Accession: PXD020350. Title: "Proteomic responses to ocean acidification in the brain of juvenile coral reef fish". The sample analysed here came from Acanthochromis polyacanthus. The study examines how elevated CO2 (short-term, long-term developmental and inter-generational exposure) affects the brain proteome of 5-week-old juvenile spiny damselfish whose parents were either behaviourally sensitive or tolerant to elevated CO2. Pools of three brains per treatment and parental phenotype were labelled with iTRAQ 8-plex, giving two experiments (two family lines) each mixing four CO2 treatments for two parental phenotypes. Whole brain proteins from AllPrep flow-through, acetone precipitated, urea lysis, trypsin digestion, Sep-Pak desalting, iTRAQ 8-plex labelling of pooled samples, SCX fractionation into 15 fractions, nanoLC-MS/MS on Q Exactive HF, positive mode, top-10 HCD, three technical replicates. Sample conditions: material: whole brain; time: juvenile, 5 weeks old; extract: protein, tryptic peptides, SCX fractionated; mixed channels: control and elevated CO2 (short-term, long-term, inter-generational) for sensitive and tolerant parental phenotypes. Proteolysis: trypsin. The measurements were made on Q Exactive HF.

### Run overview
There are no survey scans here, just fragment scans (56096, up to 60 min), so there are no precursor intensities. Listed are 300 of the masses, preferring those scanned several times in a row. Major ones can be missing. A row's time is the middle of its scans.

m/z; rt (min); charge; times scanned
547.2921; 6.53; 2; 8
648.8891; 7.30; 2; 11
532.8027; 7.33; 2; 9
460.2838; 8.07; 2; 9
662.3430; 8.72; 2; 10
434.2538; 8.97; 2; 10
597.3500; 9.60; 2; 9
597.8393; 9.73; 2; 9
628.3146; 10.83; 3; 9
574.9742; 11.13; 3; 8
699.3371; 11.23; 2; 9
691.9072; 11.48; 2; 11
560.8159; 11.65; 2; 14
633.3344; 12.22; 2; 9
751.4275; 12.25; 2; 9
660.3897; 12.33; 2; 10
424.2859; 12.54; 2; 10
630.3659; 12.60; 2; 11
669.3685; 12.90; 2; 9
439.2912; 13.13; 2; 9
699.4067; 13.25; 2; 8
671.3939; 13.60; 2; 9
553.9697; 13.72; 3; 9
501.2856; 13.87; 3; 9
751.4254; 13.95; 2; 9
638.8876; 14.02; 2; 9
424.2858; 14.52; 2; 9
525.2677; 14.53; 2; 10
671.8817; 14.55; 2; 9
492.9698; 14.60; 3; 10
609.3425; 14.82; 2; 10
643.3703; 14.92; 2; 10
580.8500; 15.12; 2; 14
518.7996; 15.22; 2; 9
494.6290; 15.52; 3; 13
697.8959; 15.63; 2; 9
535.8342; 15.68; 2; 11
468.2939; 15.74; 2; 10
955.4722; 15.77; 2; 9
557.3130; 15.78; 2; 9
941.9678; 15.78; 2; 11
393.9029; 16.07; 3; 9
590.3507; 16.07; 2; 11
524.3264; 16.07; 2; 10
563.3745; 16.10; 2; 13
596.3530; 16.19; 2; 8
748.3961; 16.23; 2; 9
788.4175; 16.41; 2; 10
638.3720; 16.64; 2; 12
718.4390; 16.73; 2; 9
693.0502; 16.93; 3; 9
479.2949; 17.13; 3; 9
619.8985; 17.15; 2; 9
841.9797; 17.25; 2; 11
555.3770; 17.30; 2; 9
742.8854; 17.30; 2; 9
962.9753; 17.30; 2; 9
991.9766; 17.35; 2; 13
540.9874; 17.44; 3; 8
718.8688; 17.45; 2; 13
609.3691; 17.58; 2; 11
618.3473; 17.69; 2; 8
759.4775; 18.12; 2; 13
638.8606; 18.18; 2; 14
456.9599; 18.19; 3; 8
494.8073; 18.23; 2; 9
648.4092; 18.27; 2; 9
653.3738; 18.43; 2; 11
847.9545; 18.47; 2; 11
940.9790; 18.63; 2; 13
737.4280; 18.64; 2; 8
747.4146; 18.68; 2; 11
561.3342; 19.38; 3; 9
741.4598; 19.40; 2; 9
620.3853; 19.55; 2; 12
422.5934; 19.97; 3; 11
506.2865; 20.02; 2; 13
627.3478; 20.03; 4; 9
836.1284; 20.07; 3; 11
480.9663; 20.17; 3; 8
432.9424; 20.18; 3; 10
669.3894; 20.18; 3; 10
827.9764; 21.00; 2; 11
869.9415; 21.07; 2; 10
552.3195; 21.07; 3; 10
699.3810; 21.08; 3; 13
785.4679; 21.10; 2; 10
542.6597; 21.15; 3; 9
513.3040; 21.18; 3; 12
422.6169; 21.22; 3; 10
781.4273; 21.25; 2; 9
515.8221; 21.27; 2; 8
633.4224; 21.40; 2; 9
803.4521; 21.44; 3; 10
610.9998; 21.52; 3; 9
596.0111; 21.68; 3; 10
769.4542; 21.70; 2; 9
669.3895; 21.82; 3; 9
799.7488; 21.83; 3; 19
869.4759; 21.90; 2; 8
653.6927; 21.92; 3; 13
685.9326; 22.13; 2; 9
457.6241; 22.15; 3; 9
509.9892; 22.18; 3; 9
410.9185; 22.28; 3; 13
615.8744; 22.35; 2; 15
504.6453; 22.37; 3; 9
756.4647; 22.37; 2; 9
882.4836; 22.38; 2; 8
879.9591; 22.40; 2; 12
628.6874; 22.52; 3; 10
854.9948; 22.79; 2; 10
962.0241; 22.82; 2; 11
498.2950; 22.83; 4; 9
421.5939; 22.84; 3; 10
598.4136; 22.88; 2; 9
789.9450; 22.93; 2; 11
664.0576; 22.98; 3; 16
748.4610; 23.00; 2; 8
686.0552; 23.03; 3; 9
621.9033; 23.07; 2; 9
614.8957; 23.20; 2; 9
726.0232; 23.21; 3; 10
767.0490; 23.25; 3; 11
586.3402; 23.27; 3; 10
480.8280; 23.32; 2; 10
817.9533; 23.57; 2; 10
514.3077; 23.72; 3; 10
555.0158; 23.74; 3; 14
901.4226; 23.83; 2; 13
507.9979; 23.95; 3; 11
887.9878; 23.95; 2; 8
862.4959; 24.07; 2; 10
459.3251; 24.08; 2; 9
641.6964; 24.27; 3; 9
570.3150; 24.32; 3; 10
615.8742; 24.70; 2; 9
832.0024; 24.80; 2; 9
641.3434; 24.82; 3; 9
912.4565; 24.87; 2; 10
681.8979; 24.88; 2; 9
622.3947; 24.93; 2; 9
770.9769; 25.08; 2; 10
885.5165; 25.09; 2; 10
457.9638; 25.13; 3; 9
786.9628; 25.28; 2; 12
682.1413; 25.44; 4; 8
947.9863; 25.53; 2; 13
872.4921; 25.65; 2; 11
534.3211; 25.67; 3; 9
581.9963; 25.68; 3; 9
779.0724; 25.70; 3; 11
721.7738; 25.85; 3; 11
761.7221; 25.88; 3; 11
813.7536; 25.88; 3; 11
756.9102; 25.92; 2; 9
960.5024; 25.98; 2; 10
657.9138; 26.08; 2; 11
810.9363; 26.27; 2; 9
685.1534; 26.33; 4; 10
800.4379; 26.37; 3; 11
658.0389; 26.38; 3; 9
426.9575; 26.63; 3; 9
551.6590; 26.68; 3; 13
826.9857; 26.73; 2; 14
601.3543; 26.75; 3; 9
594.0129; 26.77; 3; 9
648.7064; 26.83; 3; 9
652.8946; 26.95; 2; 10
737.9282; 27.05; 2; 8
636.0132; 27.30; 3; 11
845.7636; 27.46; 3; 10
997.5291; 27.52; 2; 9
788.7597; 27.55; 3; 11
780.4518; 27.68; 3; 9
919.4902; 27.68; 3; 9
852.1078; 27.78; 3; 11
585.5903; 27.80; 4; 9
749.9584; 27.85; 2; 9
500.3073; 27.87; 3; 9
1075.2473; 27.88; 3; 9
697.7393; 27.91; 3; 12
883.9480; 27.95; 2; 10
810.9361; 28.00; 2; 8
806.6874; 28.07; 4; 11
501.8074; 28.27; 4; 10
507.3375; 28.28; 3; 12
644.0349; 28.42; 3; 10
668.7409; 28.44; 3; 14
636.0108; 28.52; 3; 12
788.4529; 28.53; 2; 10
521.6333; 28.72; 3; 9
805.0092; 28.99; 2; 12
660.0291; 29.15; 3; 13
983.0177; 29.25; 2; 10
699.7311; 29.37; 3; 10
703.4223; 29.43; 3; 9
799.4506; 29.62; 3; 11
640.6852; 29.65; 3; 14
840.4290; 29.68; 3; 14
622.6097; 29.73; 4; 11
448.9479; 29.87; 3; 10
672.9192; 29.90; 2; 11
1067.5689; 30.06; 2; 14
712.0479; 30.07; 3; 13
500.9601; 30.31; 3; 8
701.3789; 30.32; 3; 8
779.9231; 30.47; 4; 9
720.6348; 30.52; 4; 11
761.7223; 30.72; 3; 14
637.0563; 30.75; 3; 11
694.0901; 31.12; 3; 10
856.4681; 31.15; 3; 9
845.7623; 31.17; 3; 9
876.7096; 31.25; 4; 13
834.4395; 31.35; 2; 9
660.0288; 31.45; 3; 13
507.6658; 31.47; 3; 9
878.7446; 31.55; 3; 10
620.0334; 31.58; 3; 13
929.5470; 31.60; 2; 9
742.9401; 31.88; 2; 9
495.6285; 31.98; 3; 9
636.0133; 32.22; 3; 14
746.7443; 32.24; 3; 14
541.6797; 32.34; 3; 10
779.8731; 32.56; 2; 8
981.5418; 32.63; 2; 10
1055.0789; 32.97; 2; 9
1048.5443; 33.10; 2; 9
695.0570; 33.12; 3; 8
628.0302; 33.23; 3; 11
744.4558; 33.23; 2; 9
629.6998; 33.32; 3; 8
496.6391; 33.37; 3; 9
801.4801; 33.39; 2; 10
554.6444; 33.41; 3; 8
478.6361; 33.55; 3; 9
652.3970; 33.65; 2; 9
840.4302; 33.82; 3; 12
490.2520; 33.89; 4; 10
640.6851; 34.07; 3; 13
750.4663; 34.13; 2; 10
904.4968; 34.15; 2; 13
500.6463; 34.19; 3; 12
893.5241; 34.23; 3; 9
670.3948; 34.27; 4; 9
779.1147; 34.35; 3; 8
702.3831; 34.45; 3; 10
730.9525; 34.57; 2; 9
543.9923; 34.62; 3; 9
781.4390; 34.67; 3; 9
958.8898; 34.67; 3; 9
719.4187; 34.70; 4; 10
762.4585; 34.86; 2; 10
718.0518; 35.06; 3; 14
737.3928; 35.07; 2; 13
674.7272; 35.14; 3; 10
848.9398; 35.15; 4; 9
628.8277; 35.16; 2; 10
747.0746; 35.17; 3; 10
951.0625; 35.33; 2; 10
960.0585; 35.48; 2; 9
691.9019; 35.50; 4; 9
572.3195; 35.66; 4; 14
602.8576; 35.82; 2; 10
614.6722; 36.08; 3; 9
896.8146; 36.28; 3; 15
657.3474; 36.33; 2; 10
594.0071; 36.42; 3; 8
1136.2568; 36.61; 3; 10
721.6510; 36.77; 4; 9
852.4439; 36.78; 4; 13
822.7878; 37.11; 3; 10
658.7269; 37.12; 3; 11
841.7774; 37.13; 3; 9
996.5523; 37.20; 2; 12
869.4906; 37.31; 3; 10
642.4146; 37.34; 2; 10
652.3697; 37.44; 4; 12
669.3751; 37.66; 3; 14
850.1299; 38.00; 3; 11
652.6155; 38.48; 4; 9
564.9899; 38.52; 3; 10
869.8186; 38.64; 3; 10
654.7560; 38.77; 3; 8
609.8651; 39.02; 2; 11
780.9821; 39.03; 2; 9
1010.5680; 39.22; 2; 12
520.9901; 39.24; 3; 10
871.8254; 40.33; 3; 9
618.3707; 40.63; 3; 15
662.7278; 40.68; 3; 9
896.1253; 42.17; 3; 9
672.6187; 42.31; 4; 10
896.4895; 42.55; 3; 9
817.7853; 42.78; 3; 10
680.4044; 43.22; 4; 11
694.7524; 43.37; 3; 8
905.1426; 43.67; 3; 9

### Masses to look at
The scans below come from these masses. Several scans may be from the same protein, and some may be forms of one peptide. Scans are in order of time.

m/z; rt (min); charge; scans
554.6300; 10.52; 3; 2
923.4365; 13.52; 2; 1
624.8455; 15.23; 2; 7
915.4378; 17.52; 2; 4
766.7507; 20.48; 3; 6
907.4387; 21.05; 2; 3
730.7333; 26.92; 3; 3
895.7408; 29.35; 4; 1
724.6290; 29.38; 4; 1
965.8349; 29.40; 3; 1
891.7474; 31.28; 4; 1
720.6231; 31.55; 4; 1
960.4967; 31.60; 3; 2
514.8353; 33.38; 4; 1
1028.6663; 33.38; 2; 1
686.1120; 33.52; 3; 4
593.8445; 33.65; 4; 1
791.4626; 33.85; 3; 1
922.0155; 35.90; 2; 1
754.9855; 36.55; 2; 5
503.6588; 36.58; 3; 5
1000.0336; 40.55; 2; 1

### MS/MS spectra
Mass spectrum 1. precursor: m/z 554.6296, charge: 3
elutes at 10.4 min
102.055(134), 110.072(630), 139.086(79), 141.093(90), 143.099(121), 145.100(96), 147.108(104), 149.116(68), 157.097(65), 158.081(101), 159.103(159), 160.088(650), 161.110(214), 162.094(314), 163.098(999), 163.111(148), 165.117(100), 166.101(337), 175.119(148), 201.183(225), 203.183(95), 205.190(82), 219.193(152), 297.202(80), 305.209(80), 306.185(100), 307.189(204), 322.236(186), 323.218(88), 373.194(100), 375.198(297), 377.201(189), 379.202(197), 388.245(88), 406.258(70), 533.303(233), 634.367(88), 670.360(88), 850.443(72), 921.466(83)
Assignments:
| m/z | ion |
|---|---|
| 175.119 | y1 |
| 533.303 | y5 |
| 670.360 | y6 |
| 406.258 | b1 |
| 634.367 | b3 |
| 850.443 | b5 |
| 102.055 | Imm-E |
| 110.072 | Imm-H |
| 305.209 | whole tag |
Best hit: (itraq8)-TVESEAAHGTVTR
Assignment confidence: firm
Source protein: Isocitrate dehydrogenase [NADP] (A0A3Q1FSA6)

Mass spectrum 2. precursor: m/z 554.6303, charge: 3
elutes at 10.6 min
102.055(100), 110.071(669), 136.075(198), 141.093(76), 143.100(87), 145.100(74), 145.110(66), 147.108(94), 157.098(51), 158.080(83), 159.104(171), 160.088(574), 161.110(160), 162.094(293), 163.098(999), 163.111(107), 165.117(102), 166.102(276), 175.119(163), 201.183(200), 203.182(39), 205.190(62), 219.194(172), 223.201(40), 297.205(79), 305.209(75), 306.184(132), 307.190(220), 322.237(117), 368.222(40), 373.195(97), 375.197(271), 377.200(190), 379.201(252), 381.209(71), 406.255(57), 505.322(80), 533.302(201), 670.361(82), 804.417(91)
The same precursor as scan 1 and at about the same time. The peaks in common include scan 1's b1, y1, y5 and y6.
Assignments:
| m/z | ion |
|---|---|
| 175.119 | y1 |
| 533.302 | y5 |
| 670.361 | y6 |
| 406.255 | b1 |
| 505.322 | b2 |
| 102.055 | Imm-E |
| 110.071 | Imm-H |
| 305.209 | whole tag |
Best hit: (itraq8)-TVESEAAHGTVTR
Assignment confidence: good
Source protein: Isocitrate dehydrogenase [NADP] (A0A3Q1FSA6)

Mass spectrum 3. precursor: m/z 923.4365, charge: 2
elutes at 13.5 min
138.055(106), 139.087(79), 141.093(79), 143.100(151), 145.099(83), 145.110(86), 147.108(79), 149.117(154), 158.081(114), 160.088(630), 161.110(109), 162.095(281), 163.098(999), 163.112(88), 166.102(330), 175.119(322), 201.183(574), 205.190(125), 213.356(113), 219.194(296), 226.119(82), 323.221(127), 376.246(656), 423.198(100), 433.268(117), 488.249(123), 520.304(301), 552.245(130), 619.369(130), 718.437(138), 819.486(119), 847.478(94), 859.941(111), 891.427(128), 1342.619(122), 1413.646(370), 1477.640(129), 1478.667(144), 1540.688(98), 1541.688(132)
Assignments:
| m/z | ion |
|---|---|
| 175.119 | y1 |
| 423.198 | y3 |
| 552.245 | y4 |
| 376.246 | b1 |
| 433.268 | b2 |
| 520.304 | b3 |
| 619.369 | b4 |
| 718.437 | b5 |
| 847.478 | b6 |
| 819.486 | a6 |
| 891.427 | parent-CH4SO^2+ |
Best hit: (itraq8)-AGSVVEM(ox)QGDEM(ox)TR
Assignment confidence: firm
Source protein: Isocitrate dehydrogenase [NADP] (A0A3Q1FSA6)

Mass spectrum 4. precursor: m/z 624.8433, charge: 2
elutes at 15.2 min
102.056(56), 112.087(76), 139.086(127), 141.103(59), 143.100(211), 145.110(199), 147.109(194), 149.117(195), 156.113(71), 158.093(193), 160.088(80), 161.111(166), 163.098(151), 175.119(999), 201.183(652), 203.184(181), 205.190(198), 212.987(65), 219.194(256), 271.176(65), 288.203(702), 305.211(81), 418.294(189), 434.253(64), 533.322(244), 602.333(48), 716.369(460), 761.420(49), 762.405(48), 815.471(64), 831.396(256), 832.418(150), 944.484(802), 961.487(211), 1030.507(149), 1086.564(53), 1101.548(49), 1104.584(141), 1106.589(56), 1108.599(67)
Assignments:
| m/z | ion |
|---|---|
| 175.119 | y1 |
| 288.203 | y2 |
| 602.333 | y5 |
| 716.369 | y6 |
| 831.396 | y7 |
| 418.294 | b1 |
| 533.322 | b2 |
| 961.487 | b6 |
| 158.093 | y1-NH3 |
| 271.176 | y2-NH3 |
| 102.056 | Imm-E |
| 112.087 | Imm-R-NH3 |
| 305.211 | whole tag |
Best hit: (itraq8)-LDNNAELR
Assignment confidence: firm
Source protein: Isocitrate dehydrogenase [NADP] (A0A3Q1FSA6)

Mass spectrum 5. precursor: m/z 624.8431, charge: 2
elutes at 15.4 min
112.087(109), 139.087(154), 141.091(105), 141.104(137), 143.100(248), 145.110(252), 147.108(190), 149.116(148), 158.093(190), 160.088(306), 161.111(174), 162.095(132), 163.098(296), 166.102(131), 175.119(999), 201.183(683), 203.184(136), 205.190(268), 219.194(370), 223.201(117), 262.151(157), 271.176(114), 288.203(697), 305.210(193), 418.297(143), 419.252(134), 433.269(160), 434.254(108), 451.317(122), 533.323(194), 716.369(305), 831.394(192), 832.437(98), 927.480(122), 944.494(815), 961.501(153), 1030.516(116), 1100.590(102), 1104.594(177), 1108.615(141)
Same precursor as scan 4 and at about the same time. Recurring here: that scan's b1, b2, y1, y2, y6 and y7.
Assignments:
| m/z | ion |
|---|---|
| 175.119 | y1 |
| 288.203 | y2 |
| 716.369 | y6 |
| 831.394 | y7 |
| 418.297 | b1 |
| 533.323 | b2 |
| 158.093 | y1-NH3 |
| 271.176 | y2-NH3 |
| 112.087 | Imm-R-NH3 |
| 305.210 | whole tag |
Best hit: (itraq8)-LDNNAELR
Assignment confidence: firm
Source protein: Isocitrate dehydrogenase [NADP] (A0A3Q1FSA6)

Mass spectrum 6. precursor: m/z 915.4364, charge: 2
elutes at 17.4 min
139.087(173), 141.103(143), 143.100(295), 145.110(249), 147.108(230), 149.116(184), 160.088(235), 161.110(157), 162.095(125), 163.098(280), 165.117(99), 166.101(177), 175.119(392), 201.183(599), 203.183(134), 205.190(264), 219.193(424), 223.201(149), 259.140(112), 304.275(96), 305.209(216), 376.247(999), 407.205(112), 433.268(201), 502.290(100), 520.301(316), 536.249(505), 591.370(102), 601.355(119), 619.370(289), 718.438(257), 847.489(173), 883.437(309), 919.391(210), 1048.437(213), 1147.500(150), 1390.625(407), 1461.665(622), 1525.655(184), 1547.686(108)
Against scan 3, the neutral mass is about 16.00 Da lighter. The peaks in common include that scan's b1, b2, b3, b4, b5, b6 and y1. Moved by the same mass: that scan's y3 to 407.205, y4 to 536.249.
Assignments:
| m/z | ion |
|---|---|
| 175.119 | y1 |
| 407.205 | y3 |
| 536.249 | y4 |
| 376.247 | b1 |
| 433.268 | b2 |
| 520.301 | b3 |
| 619.370 | b4 |
| 718.438 | b5 |
| 847.489 | b6 |
| 259.140 | y2-NH3 |
| 919.391 | y8-CH4SO |
| 1048.437 | y9-CH4SO |
| 1147.500 | y10-CH4SO |
| 1390.625 | y13-CH4SO |
| 502.290 | b3-H2O |
| 601.355 | b4-H2O |
| 883.437 | parent-CH4SO^2+ |
| 305.209 | whole tag |
Best hit: (itraq8)-AGSVVEM(ox)QGDEMTR
Assignment confidence: firm
Source protein: Isocitrate dehydrogenase [NADP] (A0A3Q1FSA6)

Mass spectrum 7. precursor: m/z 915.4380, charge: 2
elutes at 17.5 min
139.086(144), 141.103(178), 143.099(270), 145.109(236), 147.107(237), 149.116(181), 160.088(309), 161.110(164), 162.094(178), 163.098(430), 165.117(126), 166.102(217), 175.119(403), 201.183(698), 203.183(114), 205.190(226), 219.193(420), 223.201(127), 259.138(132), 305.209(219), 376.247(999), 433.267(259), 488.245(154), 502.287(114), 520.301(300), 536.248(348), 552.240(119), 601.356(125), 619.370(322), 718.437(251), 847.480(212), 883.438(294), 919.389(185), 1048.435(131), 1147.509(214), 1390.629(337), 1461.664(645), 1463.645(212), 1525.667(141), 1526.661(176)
Same precursor as scan 6 and at about the same time. Recurring here: scan 6's b1, b2, b3, b4, b5, b6, y1 and y4.
Assignments:
| m/z | ion |
|---|---|
| 175.119 | y1 |
| 536.248 | y4 |
| 376.247 | b1 |
| 433.267 | b2 |
| 520.301 | b3 |
| 619.370 | b4 |
| 718.437 | b5 |
| 847.480 | b6 |
| 259.138 | y2-NH3 |
| 919.389 | y8-CH4SO |
| 1048.435 | y9-CH4SO |
| 1390.629 | y13-CH4SO |
| 502.287 | b3-H2O |
| 601.356 | b4-H2O |
| 883.438 | parent-CH4SO^2+ |
| 305.209 | whole tag |
Best hit: (itraq8)-AGSVVEM(ox)QGDEMTR
Assignment confidence: fair
Lower-ranked matches: (itraq8)-AGSVVEMQGDEM(ox)TR (speculative)
Too few site-determining ions to place the modification firmly.
Source protein: Isocitrate dehydrogenase [NADP] (A0A3Q1FSA6)

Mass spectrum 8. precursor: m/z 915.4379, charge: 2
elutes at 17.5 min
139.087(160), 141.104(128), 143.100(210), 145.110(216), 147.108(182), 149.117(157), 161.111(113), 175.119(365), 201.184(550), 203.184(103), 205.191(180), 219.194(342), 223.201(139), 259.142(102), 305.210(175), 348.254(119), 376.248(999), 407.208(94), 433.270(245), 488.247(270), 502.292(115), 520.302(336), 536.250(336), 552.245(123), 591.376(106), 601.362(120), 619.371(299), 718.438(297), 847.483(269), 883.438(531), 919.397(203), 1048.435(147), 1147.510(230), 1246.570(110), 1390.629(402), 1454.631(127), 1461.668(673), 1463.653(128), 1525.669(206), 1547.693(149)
Same precursor as scan 6 and at about the same time. Shared peaks include scan 6's b2, b3, b4, b5, b6, y1, y3 and y4.
Assignments:
| m/z | ion |
|---|---|
| 175.119 | y1 |
| 407.208 | y3 |
| 536.250 | y4 |
| 1454.631 | y13 |
| 376.248 | b1 |
| 433.270 | b2 |
| 520.302 | b3 |
| 619.371 | b4 |
| 718.438 | b5 |
| 847.483 | b6 |
| 259.142 | y2-NH3 |
| 919.397 | y8-CH4SO |
| 1048.435 | y9-CH4SO |
| 1147.510 | y10-CH4SO |
| 1246.570 | y11-CH4SO |
| 1390.629 | y13-CH4SO |
| 502.292 | b3-H2O |
| 601.362 | b4-H2O |
| 348.254 | a1 |
| 591.376 | a4 |
| 883.438 | parent-CH4SO^2+ |
| 305.210 | whole tag |
Best hit: (itraq8)-AGSVVEM(ox)QGDEMTR
Assignment confidence: firm
Source protein: Isocitrate dehydrogenase [NADP] (A0A3Q1FSA6)

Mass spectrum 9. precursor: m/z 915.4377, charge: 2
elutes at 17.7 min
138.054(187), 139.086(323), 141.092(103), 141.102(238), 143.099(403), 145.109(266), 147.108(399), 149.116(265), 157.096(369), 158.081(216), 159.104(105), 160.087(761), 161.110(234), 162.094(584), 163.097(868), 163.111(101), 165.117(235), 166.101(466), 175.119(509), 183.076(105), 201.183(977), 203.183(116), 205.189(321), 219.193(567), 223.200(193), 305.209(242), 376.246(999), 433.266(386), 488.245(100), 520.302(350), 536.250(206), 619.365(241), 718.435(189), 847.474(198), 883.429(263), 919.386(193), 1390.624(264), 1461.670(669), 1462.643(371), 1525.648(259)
Same precursor as scan 8 and at about the same time. Recurring here: that scan's b1, b2, b3, b4, b5, b6, y1 and y4.
Assignments:
| m/z | ion |
|---|---|
| 175.119 | y1 |
| 536.250 | y4 |
| 376.246 | b1 |
| 433.266 | b2 |
| 520.302 | b3 |
| 619.365 | b4 |
| 718.435 | b5 |
| 847.474 | b6 |
| 919.386 | y8-CH4SO |
| 883.429 | parent-CH4SO^2+ |
| 305.209 | whole tag |
Best hit: (itraq8)-AGSVVEM(ox)QGDEMTR
Assignment confidence: good
Source protein: Isocitrate dehydrogenase [NADP] (A0A3Q1FSA6)

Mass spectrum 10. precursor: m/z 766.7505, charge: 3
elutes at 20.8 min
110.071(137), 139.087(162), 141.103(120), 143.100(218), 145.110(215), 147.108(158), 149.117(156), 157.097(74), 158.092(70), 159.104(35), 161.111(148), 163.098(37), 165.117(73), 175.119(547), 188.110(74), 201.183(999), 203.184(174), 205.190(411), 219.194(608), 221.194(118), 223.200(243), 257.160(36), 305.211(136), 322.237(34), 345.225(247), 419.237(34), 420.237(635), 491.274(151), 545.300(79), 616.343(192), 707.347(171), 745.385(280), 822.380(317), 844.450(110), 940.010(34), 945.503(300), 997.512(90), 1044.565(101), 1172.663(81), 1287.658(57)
Assignments:
| m/z | ion |
|---|---|
| 175.119 | y1 |
| 345.225 | y3 |
| 545.300 | y5 |
| 616.343 | y6 |
| 745.385 | y7 |
| 844.450 | y8 |
| 945.503 | y9 |
| 1044.565 | y10 |
| 940.010 | y15^2+ |
| 420.237 | b1 |
| 491.274 | b2 |
| 707.347 | b4 |
| 822.380 | b5 |
| 158.092 | y1-NH3 |
| 257.160 | y2-NH3 |
| 305.211 | whole tag |
Best hit: (itraq8)-DATDDK(itraq8)VTVEAAEAVR
Assignment confidence: firm
Source protein: Isocitrate dehydrogenase [NADP] (A0A3Q1FSA6)

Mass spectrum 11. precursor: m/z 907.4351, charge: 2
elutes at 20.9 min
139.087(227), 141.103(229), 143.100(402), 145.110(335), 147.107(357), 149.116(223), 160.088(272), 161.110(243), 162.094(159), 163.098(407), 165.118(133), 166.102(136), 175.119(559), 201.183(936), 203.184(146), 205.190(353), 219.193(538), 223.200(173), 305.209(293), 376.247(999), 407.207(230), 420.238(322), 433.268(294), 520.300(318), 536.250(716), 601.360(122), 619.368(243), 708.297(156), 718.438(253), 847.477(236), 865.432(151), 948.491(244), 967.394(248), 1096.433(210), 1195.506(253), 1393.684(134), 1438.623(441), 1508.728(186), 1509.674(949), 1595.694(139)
Compared with scan 6, this peptide measures about 16.00 Da lighter. The peaks in common include that scan's b2, b3, b4, b5, b6, y1, y3 and y4.
Assignments:
| m/z | ion |
|---|---|
| 175.119 | y1 |
| 407.207 | y3 |
| 536.250 | y4 |
| 708.297 | y6 |
| 967.394 | y8 |
| 1096.433 | y9 |
| 1195.506 | y10 |
| 1438.623 | y13 |
| 376.247 | b1 |
| 433.268 | b2 |
| 520.300 | b3 |
| 619.368 | b4 |
| 718.438 | b5 |
| 847.477 | b6 |
| 601.360 | b4-H2O |
| 305.209 | whole tag |
Best hit: (itraq8)-AGSVVEMQGDEMTR
Assignment confidence: firm
Source protein: Isocitrate dehydrogenase [NADP] (A0A3Q1FSA6)

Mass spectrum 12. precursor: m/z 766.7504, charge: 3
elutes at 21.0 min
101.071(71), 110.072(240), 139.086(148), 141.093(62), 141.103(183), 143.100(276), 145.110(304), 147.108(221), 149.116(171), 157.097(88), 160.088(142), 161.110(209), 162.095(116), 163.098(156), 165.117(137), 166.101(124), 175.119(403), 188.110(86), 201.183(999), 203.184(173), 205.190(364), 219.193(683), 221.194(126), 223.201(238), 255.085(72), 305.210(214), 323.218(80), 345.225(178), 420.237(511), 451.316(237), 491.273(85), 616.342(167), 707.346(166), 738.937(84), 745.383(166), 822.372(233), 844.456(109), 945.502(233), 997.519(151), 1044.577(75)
Same precursor as scan 10 and at about the same time. Shared peaks include that scan's b5, y1, y3, y6, y7, y8, y9 and y10.
Assignments:
| m/z | ion |
|---|---|
| 175.119 | y1 |
| 345.225 | y3 |
| 616.342 | y6 |
| 745.383 | y7 |
| 844.456 | y8 |
| 945.502 | y9 |
| 1044.577 | y10 |
| 738.937 | y11^2+ |
| 420.237 | b1 |
| 491.273 | b2 |
| 707.346 | b4 |
| 822.372 | b5 |
| 305.210 | whole tag |
Best hit: (itraq8)-DATDDK(itraq8)VTVEAAEAVR
Assignment confidence: firm
Source protein: Isocitrate dehydrogenase [NADP] (A0A3Q1FSA6)

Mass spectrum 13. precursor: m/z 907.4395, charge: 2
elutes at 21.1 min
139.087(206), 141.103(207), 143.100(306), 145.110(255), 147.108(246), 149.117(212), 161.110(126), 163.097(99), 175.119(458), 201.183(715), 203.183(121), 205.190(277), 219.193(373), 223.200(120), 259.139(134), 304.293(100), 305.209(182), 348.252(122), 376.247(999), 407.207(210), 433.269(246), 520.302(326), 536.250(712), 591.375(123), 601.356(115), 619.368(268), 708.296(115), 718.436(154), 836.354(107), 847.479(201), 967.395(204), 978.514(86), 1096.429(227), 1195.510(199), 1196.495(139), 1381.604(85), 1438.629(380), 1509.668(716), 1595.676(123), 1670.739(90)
The same precursor as scan 11 and at about the same time. Recurring here: scan 11's y1, y3, y4, y6, y8, y9, y10 and y13.
Assignments:
| m/z | ion |
|---|---|
| 175.119 | y1 |
| 407.207 | y3 |
| 536.250 | y4 |
| 708.296 | y6 |
| 836.354 | y7 |
| 967.395 | y8 |
| 1096.429 | y9 |
| 1195.510 | y10 |
| 1381.604 | y12 |
| 1438.629 | y13 |
| 376.247 | b1 |
| 433.269 | b2 |
| 520.302 | b3 |
| 619.368 | b4 |
| 718.436 | b5 |
| 847.479 | b6 |
| 978.514 | b7 |
| 259.139 | y2-NH3 |
| 601.356 | b4-H2O |
| 348.252 | a1 |
| 591.375 | a4 |
| 305.209 | whole tag |
Best hit: (itraq8)-AGSVVEMQGDEMTR
Assignment confidence: firm
Source protein: Isocitrate dehydrogenase [NADP] (A0A3Q1FSA6)

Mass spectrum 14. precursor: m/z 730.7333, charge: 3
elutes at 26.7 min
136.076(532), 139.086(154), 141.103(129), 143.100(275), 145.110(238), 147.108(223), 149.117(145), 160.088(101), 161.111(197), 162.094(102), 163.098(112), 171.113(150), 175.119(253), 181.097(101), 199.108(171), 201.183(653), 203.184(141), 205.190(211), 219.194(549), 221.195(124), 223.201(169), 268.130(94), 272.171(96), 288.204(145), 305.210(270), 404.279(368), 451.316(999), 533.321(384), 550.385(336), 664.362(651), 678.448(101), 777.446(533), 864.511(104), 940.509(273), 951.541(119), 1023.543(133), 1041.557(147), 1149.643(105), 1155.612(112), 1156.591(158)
Assignments:
| m/z | ion |
|---|---|
| 451.316 | y1 |
| 550.385 | y2 |
| 678.448 | y3 |
| 864.511 | y5 |
| 951.541 | y6 |
| 1149.643 | y8 |
| 404.279 | b1 |
| 533.321 | b2 |
| 664.362 | b3 |
| 777.446 | b4 |
| 940.509 | b5 |
| 1041.557 | b6 |
| 1023.543 | b6-H2O |
| 171.113 | int TP-CO |
| 181.097 | int TP-H2O |
| 199.108 | int TP |
| 136.076 | Imm-Y |
| 305.210 | whole tag |
Best hit: (itraq8)-VEMIYTPTSGEQVK(itraq8)
Assignment confidence: firm
Source protein: Isocitrate dehydrogenase [NADP] (A0A3Q1FSA6)

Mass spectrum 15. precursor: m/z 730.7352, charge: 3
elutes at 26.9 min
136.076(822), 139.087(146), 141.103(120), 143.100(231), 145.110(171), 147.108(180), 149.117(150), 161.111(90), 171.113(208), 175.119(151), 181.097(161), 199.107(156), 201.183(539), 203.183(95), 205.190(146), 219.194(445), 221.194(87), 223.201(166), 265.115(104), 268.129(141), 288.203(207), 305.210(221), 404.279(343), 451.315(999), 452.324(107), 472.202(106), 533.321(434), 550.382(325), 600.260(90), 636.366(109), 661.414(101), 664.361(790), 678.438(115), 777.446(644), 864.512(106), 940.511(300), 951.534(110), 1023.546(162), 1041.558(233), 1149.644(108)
Same precursor as scan 14 and at about the same time. Recurring here: scan 14's b5, b6, y1, y2, y3, y5, y6 and y8.
Assignments:
| m/z | ion |
|---|---|
| 451.315 | y1 |
| 550.382 | y2 |
| 678.438 | y3 |
| 864.512 | y5 |
| 951.534 | y6 |
| 1149.644 | y8 |
| 404.279 | b1 |
| 533.321 | b2 |
| 664.361 | b3 |
| 777.446 | b4 |
| 940.511 | b5 |
| 1041.558 | b6 |
| 661.414 | y3-NH3 |
| 1023.546 | b6-H2O |
| 636.366 | a3 |
| 171.113 | int TP-CO |
| 181.097 | int TP-H2O |
| 199.107 | int TP |
| 265.115 | int YT |
| 472.202 | int PTSGE |
| 600.260 | int PTSGEQ |
| 136.076 | Imm-Y |
| 305.210 | whole tag |
Best hit: (itraq8)-VEMIYTPTSGEQVK(itraq8)
Assignment confidence: firm
Source protein: Isocitrate dehydrogenase [NADP] (A0A3Q1FSA6)

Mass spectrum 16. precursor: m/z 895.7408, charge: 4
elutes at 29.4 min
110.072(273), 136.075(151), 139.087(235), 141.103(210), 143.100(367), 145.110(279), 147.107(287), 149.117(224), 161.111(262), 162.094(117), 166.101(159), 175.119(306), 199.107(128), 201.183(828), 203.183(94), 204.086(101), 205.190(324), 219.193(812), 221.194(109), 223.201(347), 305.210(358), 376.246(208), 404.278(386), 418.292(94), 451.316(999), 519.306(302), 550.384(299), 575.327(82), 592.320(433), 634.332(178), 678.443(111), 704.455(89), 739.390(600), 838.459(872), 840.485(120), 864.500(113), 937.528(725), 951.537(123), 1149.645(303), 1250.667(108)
Assignments:
| m/z | ion |
|---|---|
| 451.316 | y1 |
| 550.384 | y2 |
| 678.443 | y3 |
| 864.500 | y5 |
| 951.537 | y6 |
| 1149.645 | y8 |
| 575.327 | y8^2+ |
| 1250.667 | y9 |
| 376.246 | b1 |
| 592.320 | b3 |
| 739.390 | b4 |
| 838.459 | b5 |
| 937.528 | b6 |
| 199.107 | int TP |
| 136.075 | Imm-Y |
| 305.210 | whole tag |
Best hit: (itraq8)-ATDFVVPGPGK(itraq8)VEM(ox)IYTPTSGEQVK(itraq8) isolated at M+1
Assignment confidence: good
Source protein: Isocitrate dehydrogenase [NADP] (A0A3Q1FSA6)

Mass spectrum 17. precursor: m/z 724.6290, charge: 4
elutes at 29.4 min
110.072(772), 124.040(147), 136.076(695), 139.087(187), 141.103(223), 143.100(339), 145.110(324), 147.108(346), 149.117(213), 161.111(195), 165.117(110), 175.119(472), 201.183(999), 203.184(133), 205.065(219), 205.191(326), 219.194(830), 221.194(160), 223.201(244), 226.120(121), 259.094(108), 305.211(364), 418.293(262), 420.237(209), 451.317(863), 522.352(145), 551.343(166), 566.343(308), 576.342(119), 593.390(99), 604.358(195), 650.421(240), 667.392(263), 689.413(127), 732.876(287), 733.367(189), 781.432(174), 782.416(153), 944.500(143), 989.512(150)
Assignments:
| m/z | ion |
|---|---|
| 451.317 | y1 |
| 566.343 | y2 |
| 667.392 | y3 |
| 781.432 | y4 |
| 944.500 | y5 |
| 551.343 | b2 |
| 650.421 | b3 |
| 732.876 | b11^2+ |
| 782.416 | b12^2+ |
| 110.072 | Imm-H |
| 136.076 | Imm-Y |
| 305.211 | whole tag |
Best hit: (itraq8)-FVVHEFEGTGGVALGM(ox)YNTDK(itraq8)
Assignment confidence: good
Source protein: Isocitrate dehydrogenase [NADP] (A0A3Q1FSA6)

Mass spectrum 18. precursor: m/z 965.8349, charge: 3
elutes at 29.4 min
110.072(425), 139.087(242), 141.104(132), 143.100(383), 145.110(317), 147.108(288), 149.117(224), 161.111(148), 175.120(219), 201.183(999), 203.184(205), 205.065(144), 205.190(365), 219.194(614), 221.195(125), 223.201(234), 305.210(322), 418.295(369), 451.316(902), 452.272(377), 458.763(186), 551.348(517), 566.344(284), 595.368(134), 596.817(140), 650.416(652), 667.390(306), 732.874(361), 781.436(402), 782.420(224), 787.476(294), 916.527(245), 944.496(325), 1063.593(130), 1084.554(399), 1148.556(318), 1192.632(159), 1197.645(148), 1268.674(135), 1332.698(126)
The same neutral mass as scan 17, in a different charge state and at about the same time. Recurring here: scan 17's b3, b11^2+, b12^2+, y1, y2, y3, y4 and y5.
Assignments:
| m/z | ion |
|---|---|
| 451.316 | y1 |
| 566.344 | y2 |
| 667.390 | y3 |
| 781.436 | y4 |
| 944.496 | y5 |
| 1148.556 | y7 |
| 551.348 | b2 |
| 650.416 | b3 |
| 787.476 | b4 |
| 916.527 | b5 |
| 458.763 | b5^2+ |
| 1063.593 | b6 |
| 1192.632 | b7 |
| 596.817 | b7^2+ |
| 732.874 | b11^2+ |
| 782.420 | b12^2+ |
| 1084.554 | y7-CH4SO |
| 1197.645 | y8-CH4SO |
| 1268.674 | y9-CH4SO |
| 205.065 | int GM(ox) |
| 110.072 | Imm-H |
| 305.210 | whole tag |
Best hit: (itraq8)-FVVHEFEGTGGVALGM(ox)YNTDK(itraq8)
Assignment confidence: firm
Source protein: Isocitrate dehydrogenase [NADP] (A0A3Q1FSA6)

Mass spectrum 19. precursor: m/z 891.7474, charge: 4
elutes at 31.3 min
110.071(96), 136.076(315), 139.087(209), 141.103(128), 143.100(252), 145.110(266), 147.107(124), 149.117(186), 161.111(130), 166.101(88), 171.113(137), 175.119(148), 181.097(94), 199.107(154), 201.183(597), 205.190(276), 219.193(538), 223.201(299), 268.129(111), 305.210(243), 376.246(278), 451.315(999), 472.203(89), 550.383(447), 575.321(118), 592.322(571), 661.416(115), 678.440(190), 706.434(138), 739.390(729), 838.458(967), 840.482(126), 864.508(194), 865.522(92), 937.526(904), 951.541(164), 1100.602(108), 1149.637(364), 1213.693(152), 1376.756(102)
Assignments:
| m/z | ion |
|---|---|
| 451.315 | y1 |
| 550.383 | y2 |
| 678.440 | y3 |
| 864.508 | y5 |
| 951.541 | y6 |
| 1149.637 | y8 |
| 575.321 | y8^2+ |
| 376.246 | b1 |
| 592.322 | b3 |
| 739.390 | b4 |
| 838.458 | b5 |
| 937.526 | b6 |
| 661.416 | y3-NH3 |
| 171.113 | int TP-CO |
| 181.097 | int TP-H2O |
| 199.107 | int TP |
| 472.203 | int PTSGE |
| 136.076 | Imm-Y |
| 305.210 | whole tag |
Best hit: (itraq8)-ATDFVVPGPGK(itraq8)VEMIYTPTSGEQVK(itraq8) isolated at M+1
Assignment confidence: good
Source protein: Isocitrate dehydrogenase [NADP] (A0A3Q1FSA6)

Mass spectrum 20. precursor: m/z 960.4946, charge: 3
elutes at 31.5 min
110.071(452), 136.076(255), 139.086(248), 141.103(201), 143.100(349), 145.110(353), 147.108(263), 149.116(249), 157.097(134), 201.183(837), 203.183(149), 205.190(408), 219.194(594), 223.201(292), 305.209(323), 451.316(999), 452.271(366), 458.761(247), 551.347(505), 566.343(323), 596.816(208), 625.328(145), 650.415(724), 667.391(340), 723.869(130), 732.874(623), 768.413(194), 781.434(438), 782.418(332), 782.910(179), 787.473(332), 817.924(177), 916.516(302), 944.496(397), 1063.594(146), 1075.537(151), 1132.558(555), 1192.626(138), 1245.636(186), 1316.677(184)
Against scan 18, the neutral mass is about 16.02 Da lighter. Recurring here: that scan's b7, b7^2+, b11^2+, y1, y2, y3, y4 and y5. Moved by the same mass: scan 18's y7 to 1132.558.
Assignments:
| m/z | ion |
|---|---|
| 451.316 | y1 |
| 566.343 | y2 |
| 667.391 | y3 |
| 781.434 | y4 |
| 944.496 | y5 |
| 1075.537 | y6 |
| 1132.558 | y7 |
| 1245.636 | y8 |
| 1316.677 | y9 |
| 551.347 | b2 |
| 650.415 | b3 |
| 787.473 | b4 |
| 916.516 | b5 |
| 458.761 | b5^2+ |
| 1192.626 | b7 |
| 596.816 | b7^2+ |
| 625.328 | b8^2+ |
| 732.874 | b11^2+ |
| 817.924 | b13^2+ |
| 723.869 | b11-H2O^2+ |
| 157.097 | int GV |
| 110.071 | Imm-H |
| 136.076 | Imm-Y |
| 305.209 | whole tag |
Best hit: (itraq8)-FVVHEFEGTGGVALGMYNTDK(itraq8)
Assignment confidence: firm
Source protein: Isocitrate dehydrogenase [NADP] (A0A3Q1FSA6)

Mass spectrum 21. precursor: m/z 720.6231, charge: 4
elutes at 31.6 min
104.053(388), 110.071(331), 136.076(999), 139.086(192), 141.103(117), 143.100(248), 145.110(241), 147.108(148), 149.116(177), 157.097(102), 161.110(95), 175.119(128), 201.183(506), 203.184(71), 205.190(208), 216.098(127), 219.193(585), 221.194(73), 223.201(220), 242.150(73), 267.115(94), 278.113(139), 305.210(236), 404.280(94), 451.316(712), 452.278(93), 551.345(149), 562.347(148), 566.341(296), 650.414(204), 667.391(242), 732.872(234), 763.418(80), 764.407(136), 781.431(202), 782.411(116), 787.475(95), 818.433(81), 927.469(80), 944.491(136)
Same neutral mass as scan 20, in a different charge state and at about the same time. Shared peaks include that scan's b3, b4, b11^2+, y1, y2, y3, y4 and y5.
Assignments:
| m/z | ion |
|---|---|
| 451.316 | y1 |
| 566.341 | y2 |
| 667.391 | y3 |
| 781.431 | y4 |
| 944.491 | y5 |
| 452.278 | b1 |
| 551.345 | b2 |
| 650.414 | b3 |
| 787.475 | b4 |
| 732.872 | b11^2+ |
| 782.411 | b12^2+ |
| 763.418 | y4-H2O |
| 764.407 | y4-NH3 |
| 927.469 | y5-NH3 |
| 157.097 | int GV |
| 216.098 | int NT |
| 242.150 | int ALG |
| 278.113 | int YN |
| 104.053 | Imm-M |
| 110.071 | Imm-H |
| 136.076 | Imm-Y |
| 305.210 | whole tag |
Best hit: (itraq8)-FVVHEFEGTGGVALGMYNTDK(itraq8)
Assignment confidence: firm
Source protein: Isocitrate dehydrogenase [NADP] (A0A3Q1FSA6)

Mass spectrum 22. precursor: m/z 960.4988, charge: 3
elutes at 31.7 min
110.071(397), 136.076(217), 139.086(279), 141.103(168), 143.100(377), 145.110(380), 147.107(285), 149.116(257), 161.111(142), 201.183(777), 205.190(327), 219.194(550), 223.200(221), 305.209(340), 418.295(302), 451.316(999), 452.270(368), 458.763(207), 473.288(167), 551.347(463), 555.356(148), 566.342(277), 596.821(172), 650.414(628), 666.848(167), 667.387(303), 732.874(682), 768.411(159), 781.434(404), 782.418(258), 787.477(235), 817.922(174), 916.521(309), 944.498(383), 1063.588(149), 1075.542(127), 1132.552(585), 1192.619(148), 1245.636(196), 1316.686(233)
The same neutral mass as scan 21, in a different charge state and at about the same time. Shared peaks include scan 21's b4, b11^2+, b12^2+, y1, y2, y3, y4 and y5.
Assignments:
| m/z | ion |
|---|---|
| 451.316 | y1 |
| 566.342 | y2 |
| 667.387 | y3 |
| 781.434 | y4 |
| 944.498 | y5 |
| 1075.542 | y6 |
| 1132.552 | y7 |
| 1245.636 | y8 |
| 1316.686 | y9 |
| 551.347 | b2 |
| 650.414 | b3 |
| 787.477 | b4 |
| 916.521 | b5 |
| 458.763 | b5^2+ |
| 1063.588 | b6 |
| 1192.619 | b7 |
| 596.821 | b7^2+ |
| 732.874 | b11^2+ |
| 782.418 | b12^2+ |
| 817.922 | b13^2+ |
| 666.848 | b9-H2O^2+ |
| 110.071 | Imm-H |
| 136.076 | Imm-Y |
| 305.209 | whole tag |
Best hit: (itraq8)-FVVHEFEGTGGVALGMYNTDK(itraq8)
Assignment confidence: firm
Source protein: Isocitrate dehydrogenase [NADP] (A0A3Q1FSA6)

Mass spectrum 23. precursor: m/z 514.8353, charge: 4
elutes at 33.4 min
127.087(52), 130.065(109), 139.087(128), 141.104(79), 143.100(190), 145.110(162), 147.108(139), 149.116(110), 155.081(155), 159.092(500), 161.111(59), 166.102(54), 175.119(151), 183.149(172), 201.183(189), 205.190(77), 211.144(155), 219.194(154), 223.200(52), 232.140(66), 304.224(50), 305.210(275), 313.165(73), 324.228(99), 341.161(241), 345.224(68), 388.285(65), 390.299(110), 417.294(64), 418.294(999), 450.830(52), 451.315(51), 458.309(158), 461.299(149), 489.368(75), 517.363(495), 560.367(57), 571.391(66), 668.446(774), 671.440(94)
Assignments:
| m/z | ion |
|---|---|
| 175.119 | y1 |
| 232.140 | y2 |
| 345.224 | y3 |
| 458.309 | y4 |
| 571.391 | y5 |
| 668.446 | y6 |
| 418.294 | b1 |
| 517.363 | b2 |
| 671.440 | b4 |
| 390.299 | a1 |
| 489.368 | a2 |
| 127.087 | int PG-CO |
| 155.081 | int PG |
| 183.149 | int PI-CO |
| 211.144 | int PI |
| 324.228 | int PII |
| 341.161 | int PGW |
| 159.092 | Imm-W |
| 305.210 | whole tag |
Best hit: (itraq8)-LVPGWVK(itraq8)PIIIGR
Assignment confidence: firm
Source protein: Isocitrate dehydrogenase [NADP] (A0A3Q1FSA6)

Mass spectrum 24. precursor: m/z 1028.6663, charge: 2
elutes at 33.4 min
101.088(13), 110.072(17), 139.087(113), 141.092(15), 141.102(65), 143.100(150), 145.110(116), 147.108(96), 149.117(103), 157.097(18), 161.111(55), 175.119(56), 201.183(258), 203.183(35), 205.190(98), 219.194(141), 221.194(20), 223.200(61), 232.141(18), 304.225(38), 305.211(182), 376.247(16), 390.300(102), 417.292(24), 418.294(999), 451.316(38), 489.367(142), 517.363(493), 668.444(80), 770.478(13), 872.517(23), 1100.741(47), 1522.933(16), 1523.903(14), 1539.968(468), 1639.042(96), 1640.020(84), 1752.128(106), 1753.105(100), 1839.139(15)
Same neutral mass as scan 23, in a different charge state and at about the same time. Shared peaks include that scan's b1, b2, y1, y2 and y6.
Assignments:
| m/z | ion |
|---|---|
| 175.119 | y1 |
| 232.141 | y2 |
| 668.444 | y6 |
| 1100.741 | y7 |
| 1539.968 | y11 |
| 770.478 | y11^2+ |
| 1639.042 | y12 |
| 418.294 | b1 |
| 517.363 | b2 |
| 1522.933 | y11-NH3 |
| 390.300 | a1 |
| 489.367 | a2 |
| 305.211 | whole tag |
Best hit: (itraq8)-LVPGWVK(itraq8)PIIIGR
Assignment confidence: firm
Source protein: Isocitrate dehydrogenase [NADP] (A0A3Q1FSA6)

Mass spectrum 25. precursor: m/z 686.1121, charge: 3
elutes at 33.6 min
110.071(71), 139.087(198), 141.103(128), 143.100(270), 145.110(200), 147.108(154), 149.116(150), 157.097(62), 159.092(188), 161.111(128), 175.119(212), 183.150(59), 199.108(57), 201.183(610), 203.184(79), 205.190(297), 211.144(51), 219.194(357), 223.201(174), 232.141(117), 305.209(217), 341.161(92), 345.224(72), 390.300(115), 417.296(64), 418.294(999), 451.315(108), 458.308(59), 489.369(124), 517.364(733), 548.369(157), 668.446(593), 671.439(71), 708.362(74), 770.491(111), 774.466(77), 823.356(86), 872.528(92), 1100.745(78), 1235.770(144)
The same neutral mass as scan 23, at another charge and at about the same time. Shared peaks include that scan's b1, b2, b4, y1, y2, y3, y4 and y6.
Assignments:
| m/z | ion |
|---|---|
| 175.119 | y1 |
| 232.141 | y2 |
| 345.224 | y3 |
| 458.308 | y4 |
| 668.446 | y6 |
| 1100.745 | y7 |
| 770.491 | y11^2+ |
| 418.294 | b1 |
| 517.364 | b2 |
| 671.439 | b4 |
| 390.300 | a1 |
| 489.369 | a2 |
| 183.150 | int PI-CO |
| 211.144 | int PI |
| 341.161 | int PGW |
| 872.528 | int PGWVK(itraq8) |
| 159.092 | Imm-W |
Best hit: (itraq8)-LVPGWVK(itraq8)PIIIGR
Assignment confidence: firm
Source protein: Isocitrate dehydrogenase [NADP] (A0A3Q1FSA6)

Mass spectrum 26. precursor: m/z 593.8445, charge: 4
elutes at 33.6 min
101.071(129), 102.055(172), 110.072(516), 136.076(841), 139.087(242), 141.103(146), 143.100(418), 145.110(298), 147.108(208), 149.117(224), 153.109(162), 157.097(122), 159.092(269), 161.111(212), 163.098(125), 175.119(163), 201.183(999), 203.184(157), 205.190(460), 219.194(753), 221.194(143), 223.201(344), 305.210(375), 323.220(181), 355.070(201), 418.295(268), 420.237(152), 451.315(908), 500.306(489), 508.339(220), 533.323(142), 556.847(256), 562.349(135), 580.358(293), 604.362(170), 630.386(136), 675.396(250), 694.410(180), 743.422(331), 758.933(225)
Assignments:
| m/z | ion |
|---|---|
| 451.315 | y1 |
| 580.358 | y2 |
| 743.422 | y3 |
| 500.306 | b3^2+ |
| 556.847 | b4^2+ |
| 630.386 | b5^2+ |
| 694.410 | b6^2+ |
| 758.933 | b7^2+ |
| 562.349 | y2-H2O |
| 101.071 | Imm-Q |
| 102.055 | Imm-E |
| 136.076 | Imm-Y |
| 305.210 | whole tag |
Best hit: (itraq8)-FK(itraq8)DIFQEIYEK(itraq8)
Assignment confidence: firm
Source protein: Isocitrate dehydrogenase [NADP] (A0A3Q1FSA6)

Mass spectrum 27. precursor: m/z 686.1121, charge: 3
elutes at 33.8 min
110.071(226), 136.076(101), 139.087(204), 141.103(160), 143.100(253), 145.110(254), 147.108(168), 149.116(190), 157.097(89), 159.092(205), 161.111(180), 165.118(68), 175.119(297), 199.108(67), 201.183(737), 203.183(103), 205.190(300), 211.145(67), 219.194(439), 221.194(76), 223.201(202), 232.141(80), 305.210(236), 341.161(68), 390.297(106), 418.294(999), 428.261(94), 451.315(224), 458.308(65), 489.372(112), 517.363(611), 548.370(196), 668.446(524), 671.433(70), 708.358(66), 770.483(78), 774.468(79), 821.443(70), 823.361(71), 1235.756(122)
The same precursor as scan 25 and at about the same time. Recurring here: that scan's b1, b2, b4, y1, y2, y4, y6 and y11^2+.
Assignments:
| m/z | ion |
|---|---|
| 175.119 | y1 |
| 232.141 | y2 |
| 458.308 | y4 |
| 668.446 | y6 |
| 770.483 | y11^2+ |
| 418.294 | b1 |
| 517.363 | b2 |
| 671.433 | b4 |
| 390.297 | a1 |
| 489.372 | a2 |
| 341.161 | int PGW |
| 159.092 | Imm-W |
| 305.210 | whole tag |
Best hit: (itraq8)-LVPGWVK(itraq8)PIIIGR
Assignment confidence: firm
Source protein: Isocitrate dehydrogenase [NADP] (A0A3Q1FSA6)

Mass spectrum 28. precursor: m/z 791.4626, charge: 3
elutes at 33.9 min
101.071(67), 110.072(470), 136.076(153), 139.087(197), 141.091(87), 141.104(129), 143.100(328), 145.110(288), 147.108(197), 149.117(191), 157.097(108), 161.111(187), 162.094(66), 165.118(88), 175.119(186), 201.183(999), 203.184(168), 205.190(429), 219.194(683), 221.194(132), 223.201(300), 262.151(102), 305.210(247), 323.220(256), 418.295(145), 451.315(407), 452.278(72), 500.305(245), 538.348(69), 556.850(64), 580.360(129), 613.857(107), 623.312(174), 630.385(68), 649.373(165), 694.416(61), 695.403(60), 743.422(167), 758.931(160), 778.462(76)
Same neutral mass as scan 26, in a different charge state and at about the same time. Shared peaks include scan 26's b3^2+, b4^2+, b5^2+, b6^2+, b7^2+, y1, y2 and y3.
Assignments:
| m/z | ion |
|---|---|
| 451.315 | y1 |
| 580.360 | y2 |
| 743.422 | y3 |
| 452.278 | b1 |
| 500.305 | b3^2+ |
| 556.850 | b4^2+ |
| 630.385 | b5^2+ |
| 694.416 | b6^2+ |
| 758.931 | b7^2+ |
| 101.071 | Imm-Q |
| 136.076 | Imm-Y |
| 305.210 | whole tag |
Best hit: (itraq8)-FK(itraq8)DIFQEIYEK(itraq8)
Assignment confidence: good
Source protein: Isocitrate dehydrogenase [NADP] (A0A3Q1FSA6)

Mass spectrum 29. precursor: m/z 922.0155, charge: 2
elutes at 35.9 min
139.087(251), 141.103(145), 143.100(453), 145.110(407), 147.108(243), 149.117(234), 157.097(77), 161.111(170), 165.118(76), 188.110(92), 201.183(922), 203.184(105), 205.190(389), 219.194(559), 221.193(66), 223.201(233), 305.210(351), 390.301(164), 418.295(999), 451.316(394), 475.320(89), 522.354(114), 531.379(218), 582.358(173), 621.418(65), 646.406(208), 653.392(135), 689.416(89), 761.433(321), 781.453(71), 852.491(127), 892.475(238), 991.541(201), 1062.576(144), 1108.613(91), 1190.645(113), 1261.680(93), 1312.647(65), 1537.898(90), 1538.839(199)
Assignments:
| m/z | ion |
|---|---|
| 451.316 | y1 |
| 582.358 | y2 |
| 653.392 | y3 |
| 781.453 | y4 |
| 852.491 | y5 |
| 1312.647 | y9 |
| 418.295 | b1 |
| 531.379 | b2 |
| 646.406 | b3 |
| 761.433 | b4 |
| 892.475 | b5 |
| 991.541 | b6 |
| 1062.576 | b7 |
| 1190.645 | b8 |
| 1261.680 | b9 |
| 390.301 | a1 |
| 305.210 | whole tag |
Best hit: (itraq8)-LIDDMVAQAMK(itraq8)
Assignment confidence: firm
Source protein: Isocitrate dehydrogenase [NADP] (A0A3Q1FSA6)

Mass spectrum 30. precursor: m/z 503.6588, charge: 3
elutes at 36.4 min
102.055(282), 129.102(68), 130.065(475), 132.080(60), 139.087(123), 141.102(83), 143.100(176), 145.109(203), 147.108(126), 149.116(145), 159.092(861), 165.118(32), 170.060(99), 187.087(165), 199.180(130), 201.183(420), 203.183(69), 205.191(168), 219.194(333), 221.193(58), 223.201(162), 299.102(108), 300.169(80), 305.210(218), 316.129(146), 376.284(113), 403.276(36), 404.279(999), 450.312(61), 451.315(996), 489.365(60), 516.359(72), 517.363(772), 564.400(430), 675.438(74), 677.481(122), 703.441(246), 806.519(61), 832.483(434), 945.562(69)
Assignments:
| m/z | ion |
|---|---|
| 451.315 | y1 |
| 564.400 | y2 |
| 677.481 | y3 |
| 806.519 | y4 |
| 404.279 | b1 |
| 517.363 | b2 |
| 703.441 | b3 |
| 832.483 | b4 |
| 945.562 | b5 |
| 376.284 | a1 |
| 489.365 | a2 |
| 675.438 | a3 |
| 300.169 | int IW |
| 316.129 | int WE |
| 102.055 | Imm-E |
| 159.092 | Imm-W |
| 305.210 | whole tag |
Best hit: (itraq8)-VIWELIK(itraq8)
Assignment confidence: firm
Source protein: Isocitrate dehydrogenase [NADP] (A0A3Q1FSA6)

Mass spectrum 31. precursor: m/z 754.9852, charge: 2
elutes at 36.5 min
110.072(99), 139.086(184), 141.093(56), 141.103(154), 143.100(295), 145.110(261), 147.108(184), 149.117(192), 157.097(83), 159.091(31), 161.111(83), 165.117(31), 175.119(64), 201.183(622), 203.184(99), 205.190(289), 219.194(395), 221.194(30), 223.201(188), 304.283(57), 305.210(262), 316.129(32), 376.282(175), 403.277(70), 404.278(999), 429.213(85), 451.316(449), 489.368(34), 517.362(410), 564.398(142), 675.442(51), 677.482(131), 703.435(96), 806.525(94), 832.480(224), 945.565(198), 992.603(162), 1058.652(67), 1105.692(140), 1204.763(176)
The same neutral mass as scan 30, in a different charge state and at about the same time. Recurring here: scan 30's b2, b3, b4, b5, y1, y2, y3 and y4.
Assignments:
| m/z | ion |
|---|---|
| 451.316 | y1 |
| 564.398 | y2 |
| 677.482 | y3 |
| 806.525 | y4 |
| 992.603 | y5 |
| 1105.692 | y6 |
| 404.278 | b1 |
| 517.362 | b2 |
| 703.435 | b3 |
| 832.480 | b4 |
| 945.565 | b5 |
| 1058.652 | b6 |
| 376.282 | a1 |
| 489.368 | a2 |
| 675.442 | a3 |
| 316.129 | int WE |
| 429.213 | int IWE |
| 159.091 | Imm-W |
| 305.210 | whole tag |
Best hit: (itraq8)-VIWELIK(itraq8)
Assignment confidence: firm
Source protein: Isocitrate dehydrogenase [NADP] (A0A3Q1FSA6)

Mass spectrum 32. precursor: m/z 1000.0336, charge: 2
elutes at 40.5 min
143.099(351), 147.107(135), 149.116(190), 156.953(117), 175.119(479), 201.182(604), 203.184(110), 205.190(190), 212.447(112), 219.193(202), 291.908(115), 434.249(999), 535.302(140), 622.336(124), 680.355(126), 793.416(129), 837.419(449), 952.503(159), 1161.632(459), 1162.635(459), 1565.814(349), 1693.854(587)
Assignments:
| m/z | ion |
|---|---|
| 175.119 | y1 |
| 680.355 | y5 |
| 1161.632 | y10 |
| 434.249 | b1 |
| 535.302 | b2 |
| 622.336 | b3 |
| 837.419 | b5 |
| 1162.635 | y10 iso1 |
Best hit: (itraq8)-ETSTNPIASIFAWTR isolated at M+1
Assignment confidence: good
Source protein: Isocitrate dehydrogenase [NADP] (A0A3Q1FSA6)

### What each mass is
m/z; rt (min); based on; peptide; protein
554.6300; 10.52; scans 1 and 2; (itraq8)-TVESEAAHGTVTR; Isocitrate dehydrogenase [NADP] (A0A3Q1FSA6)
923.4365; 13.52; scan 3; (itraq8)-AGSVVEM(ox)QGDEM(ox)TR; Isocitrate dehydrogenase [NADP] (A0A3Q1FSA6)
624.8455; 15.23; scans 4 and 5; (itraq8)-LDNNAELR; Isocitrate dehydrogenase [NADP] (A0A3Q1FSA6)
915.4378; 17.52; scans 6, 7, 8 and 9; (itraq8)-AGSVVEM(ox)QGDEMTR; Isocitrate dehydrogenase [NADP] (A0A3Q1FSA6)
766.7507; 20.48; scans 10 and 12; (itraq8)-DATDDK(itraq8)VTVEAAEAVR; Isocitrate dehydrogenase [NADP] (A0A3Q1FSA6)
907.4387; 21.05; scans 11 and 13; (itraq8)-AGSVVEMQGDEMTR; Isocitrate dehydrogenase [NADP] (A0A3Q1FSA6)
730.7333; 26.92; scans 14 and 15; (itraq8)-VEMIYTPTSGEQVK(itraq8); Isocitrate dehydrogenase [NADP] (A0A3Q1FSA6)
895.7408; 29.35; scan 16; (itraq8)-ATDFVVPGPGK(itraq8)VEM(ox)IYTPTSGEQVK(itraq8) isolated at M+1; Isocitrate dehydrogenase [NADP] (A0A3Q1FSA6)
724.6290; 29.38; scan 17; (itraq8)-FVVHEFEGTGGVALGM(ox)YNTDK(itraq8); Isocitrate dehydrogenase [NADP] (A0A3Q1FSA6)
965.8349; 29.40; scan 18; (itraq8)-FVVHEFEGTGGVALGM(ox)YNTDK(itraq8); Isocitrate dehydrogenase [NADP] (A0A3Q1FSA6)
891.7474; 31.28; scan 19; (itraq8)-ATDFVVPGPGK(itraq8)VEMIYTPTSGEQVK(itraq8) isolated at M+1; Isocitrate dehydrogenase [NADP] (A0A3Q1FSA6)
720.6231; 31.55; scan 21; (itraq8)-FVVHEFEGTGGVALGMYNTDK(itraq8); Isocitrate dehydrogenase [NADP] (A0A3Q1FSA6)
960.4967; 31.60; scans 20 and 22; (itraq8)-FVVHEFEGTGGVALGMYNTDK(itraq8); Isocitrate dehydrogenase [NADP] (A0A3Q1FSA6)
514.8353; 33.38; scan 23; (itraq8)-LVPGWVK(itraq8)PIIIGR; Isocitrate dehydrogenase [NADP] (A0A3Q1FSA6)
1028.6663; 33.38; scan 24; (itraq8)-LVPGWVK(itraq8)PIIIGR; Isocitrate dehydrogenase [NADP] (A0A3Q1FSA6)
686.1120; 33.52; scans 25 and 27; (itraq8)-LVPGWVK(itraq8)PIIIGR; Isocitrate dehydrogenase [NADP] (A0A3Q1FSA6)
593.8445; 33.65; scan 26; (itraq8)-FK(itraq8)DIFQEIYEK(itraq8); Isocitrate dehydrogenase [NADP] (A0A3Q1FSA6)
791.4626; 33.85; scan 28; (itraq8)-FK(itraq8)DIFQEIYEK(itraq8); Isocitrate dehydrogenase [NADP] (A0A3Q1FSA6)
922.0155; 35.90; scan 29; (itraq8)-LIDDMVAQAMK(itraq8); Isocitrate dehydrogenase [NADP] (A0A3Q1FSA6)
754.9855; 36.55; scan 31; (itraq8)-VIWELIK(itraq8); Isocitrate dehydrogenase [NADP] (A0A3Q1FSA6)
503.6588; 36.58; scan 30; (itraq8)-VIWELIK(itraq8); Isocitrate dehydrogenase [NADP] (A0A3Q1FSA6)
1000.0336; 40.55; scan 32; (itraq8)-ETSTNPIASIFAWTR isolated at M+1; Isocitrate dehydrogenase [NADP] (A0A3Q1FSA6)

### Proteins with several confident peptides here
- Scans 1, 2, 3, 4, 5, 6, 7, 8, 9, 10, 11, 12, 13, 14, 15, 16, 17, 18, 19, 20, 21, 22, 23, 24, 25, 26, 27, 28, 29, 30, 31 and 32: 12 peptides of Isocitrate dehydrogenase [NADP] (A0A3Q1FSA6). These scans cover residues 69-89, 112-127, 182-194, 203-248, 284-294, 311-321, 363-375, 385-399 and 407-414 of its 474 residues.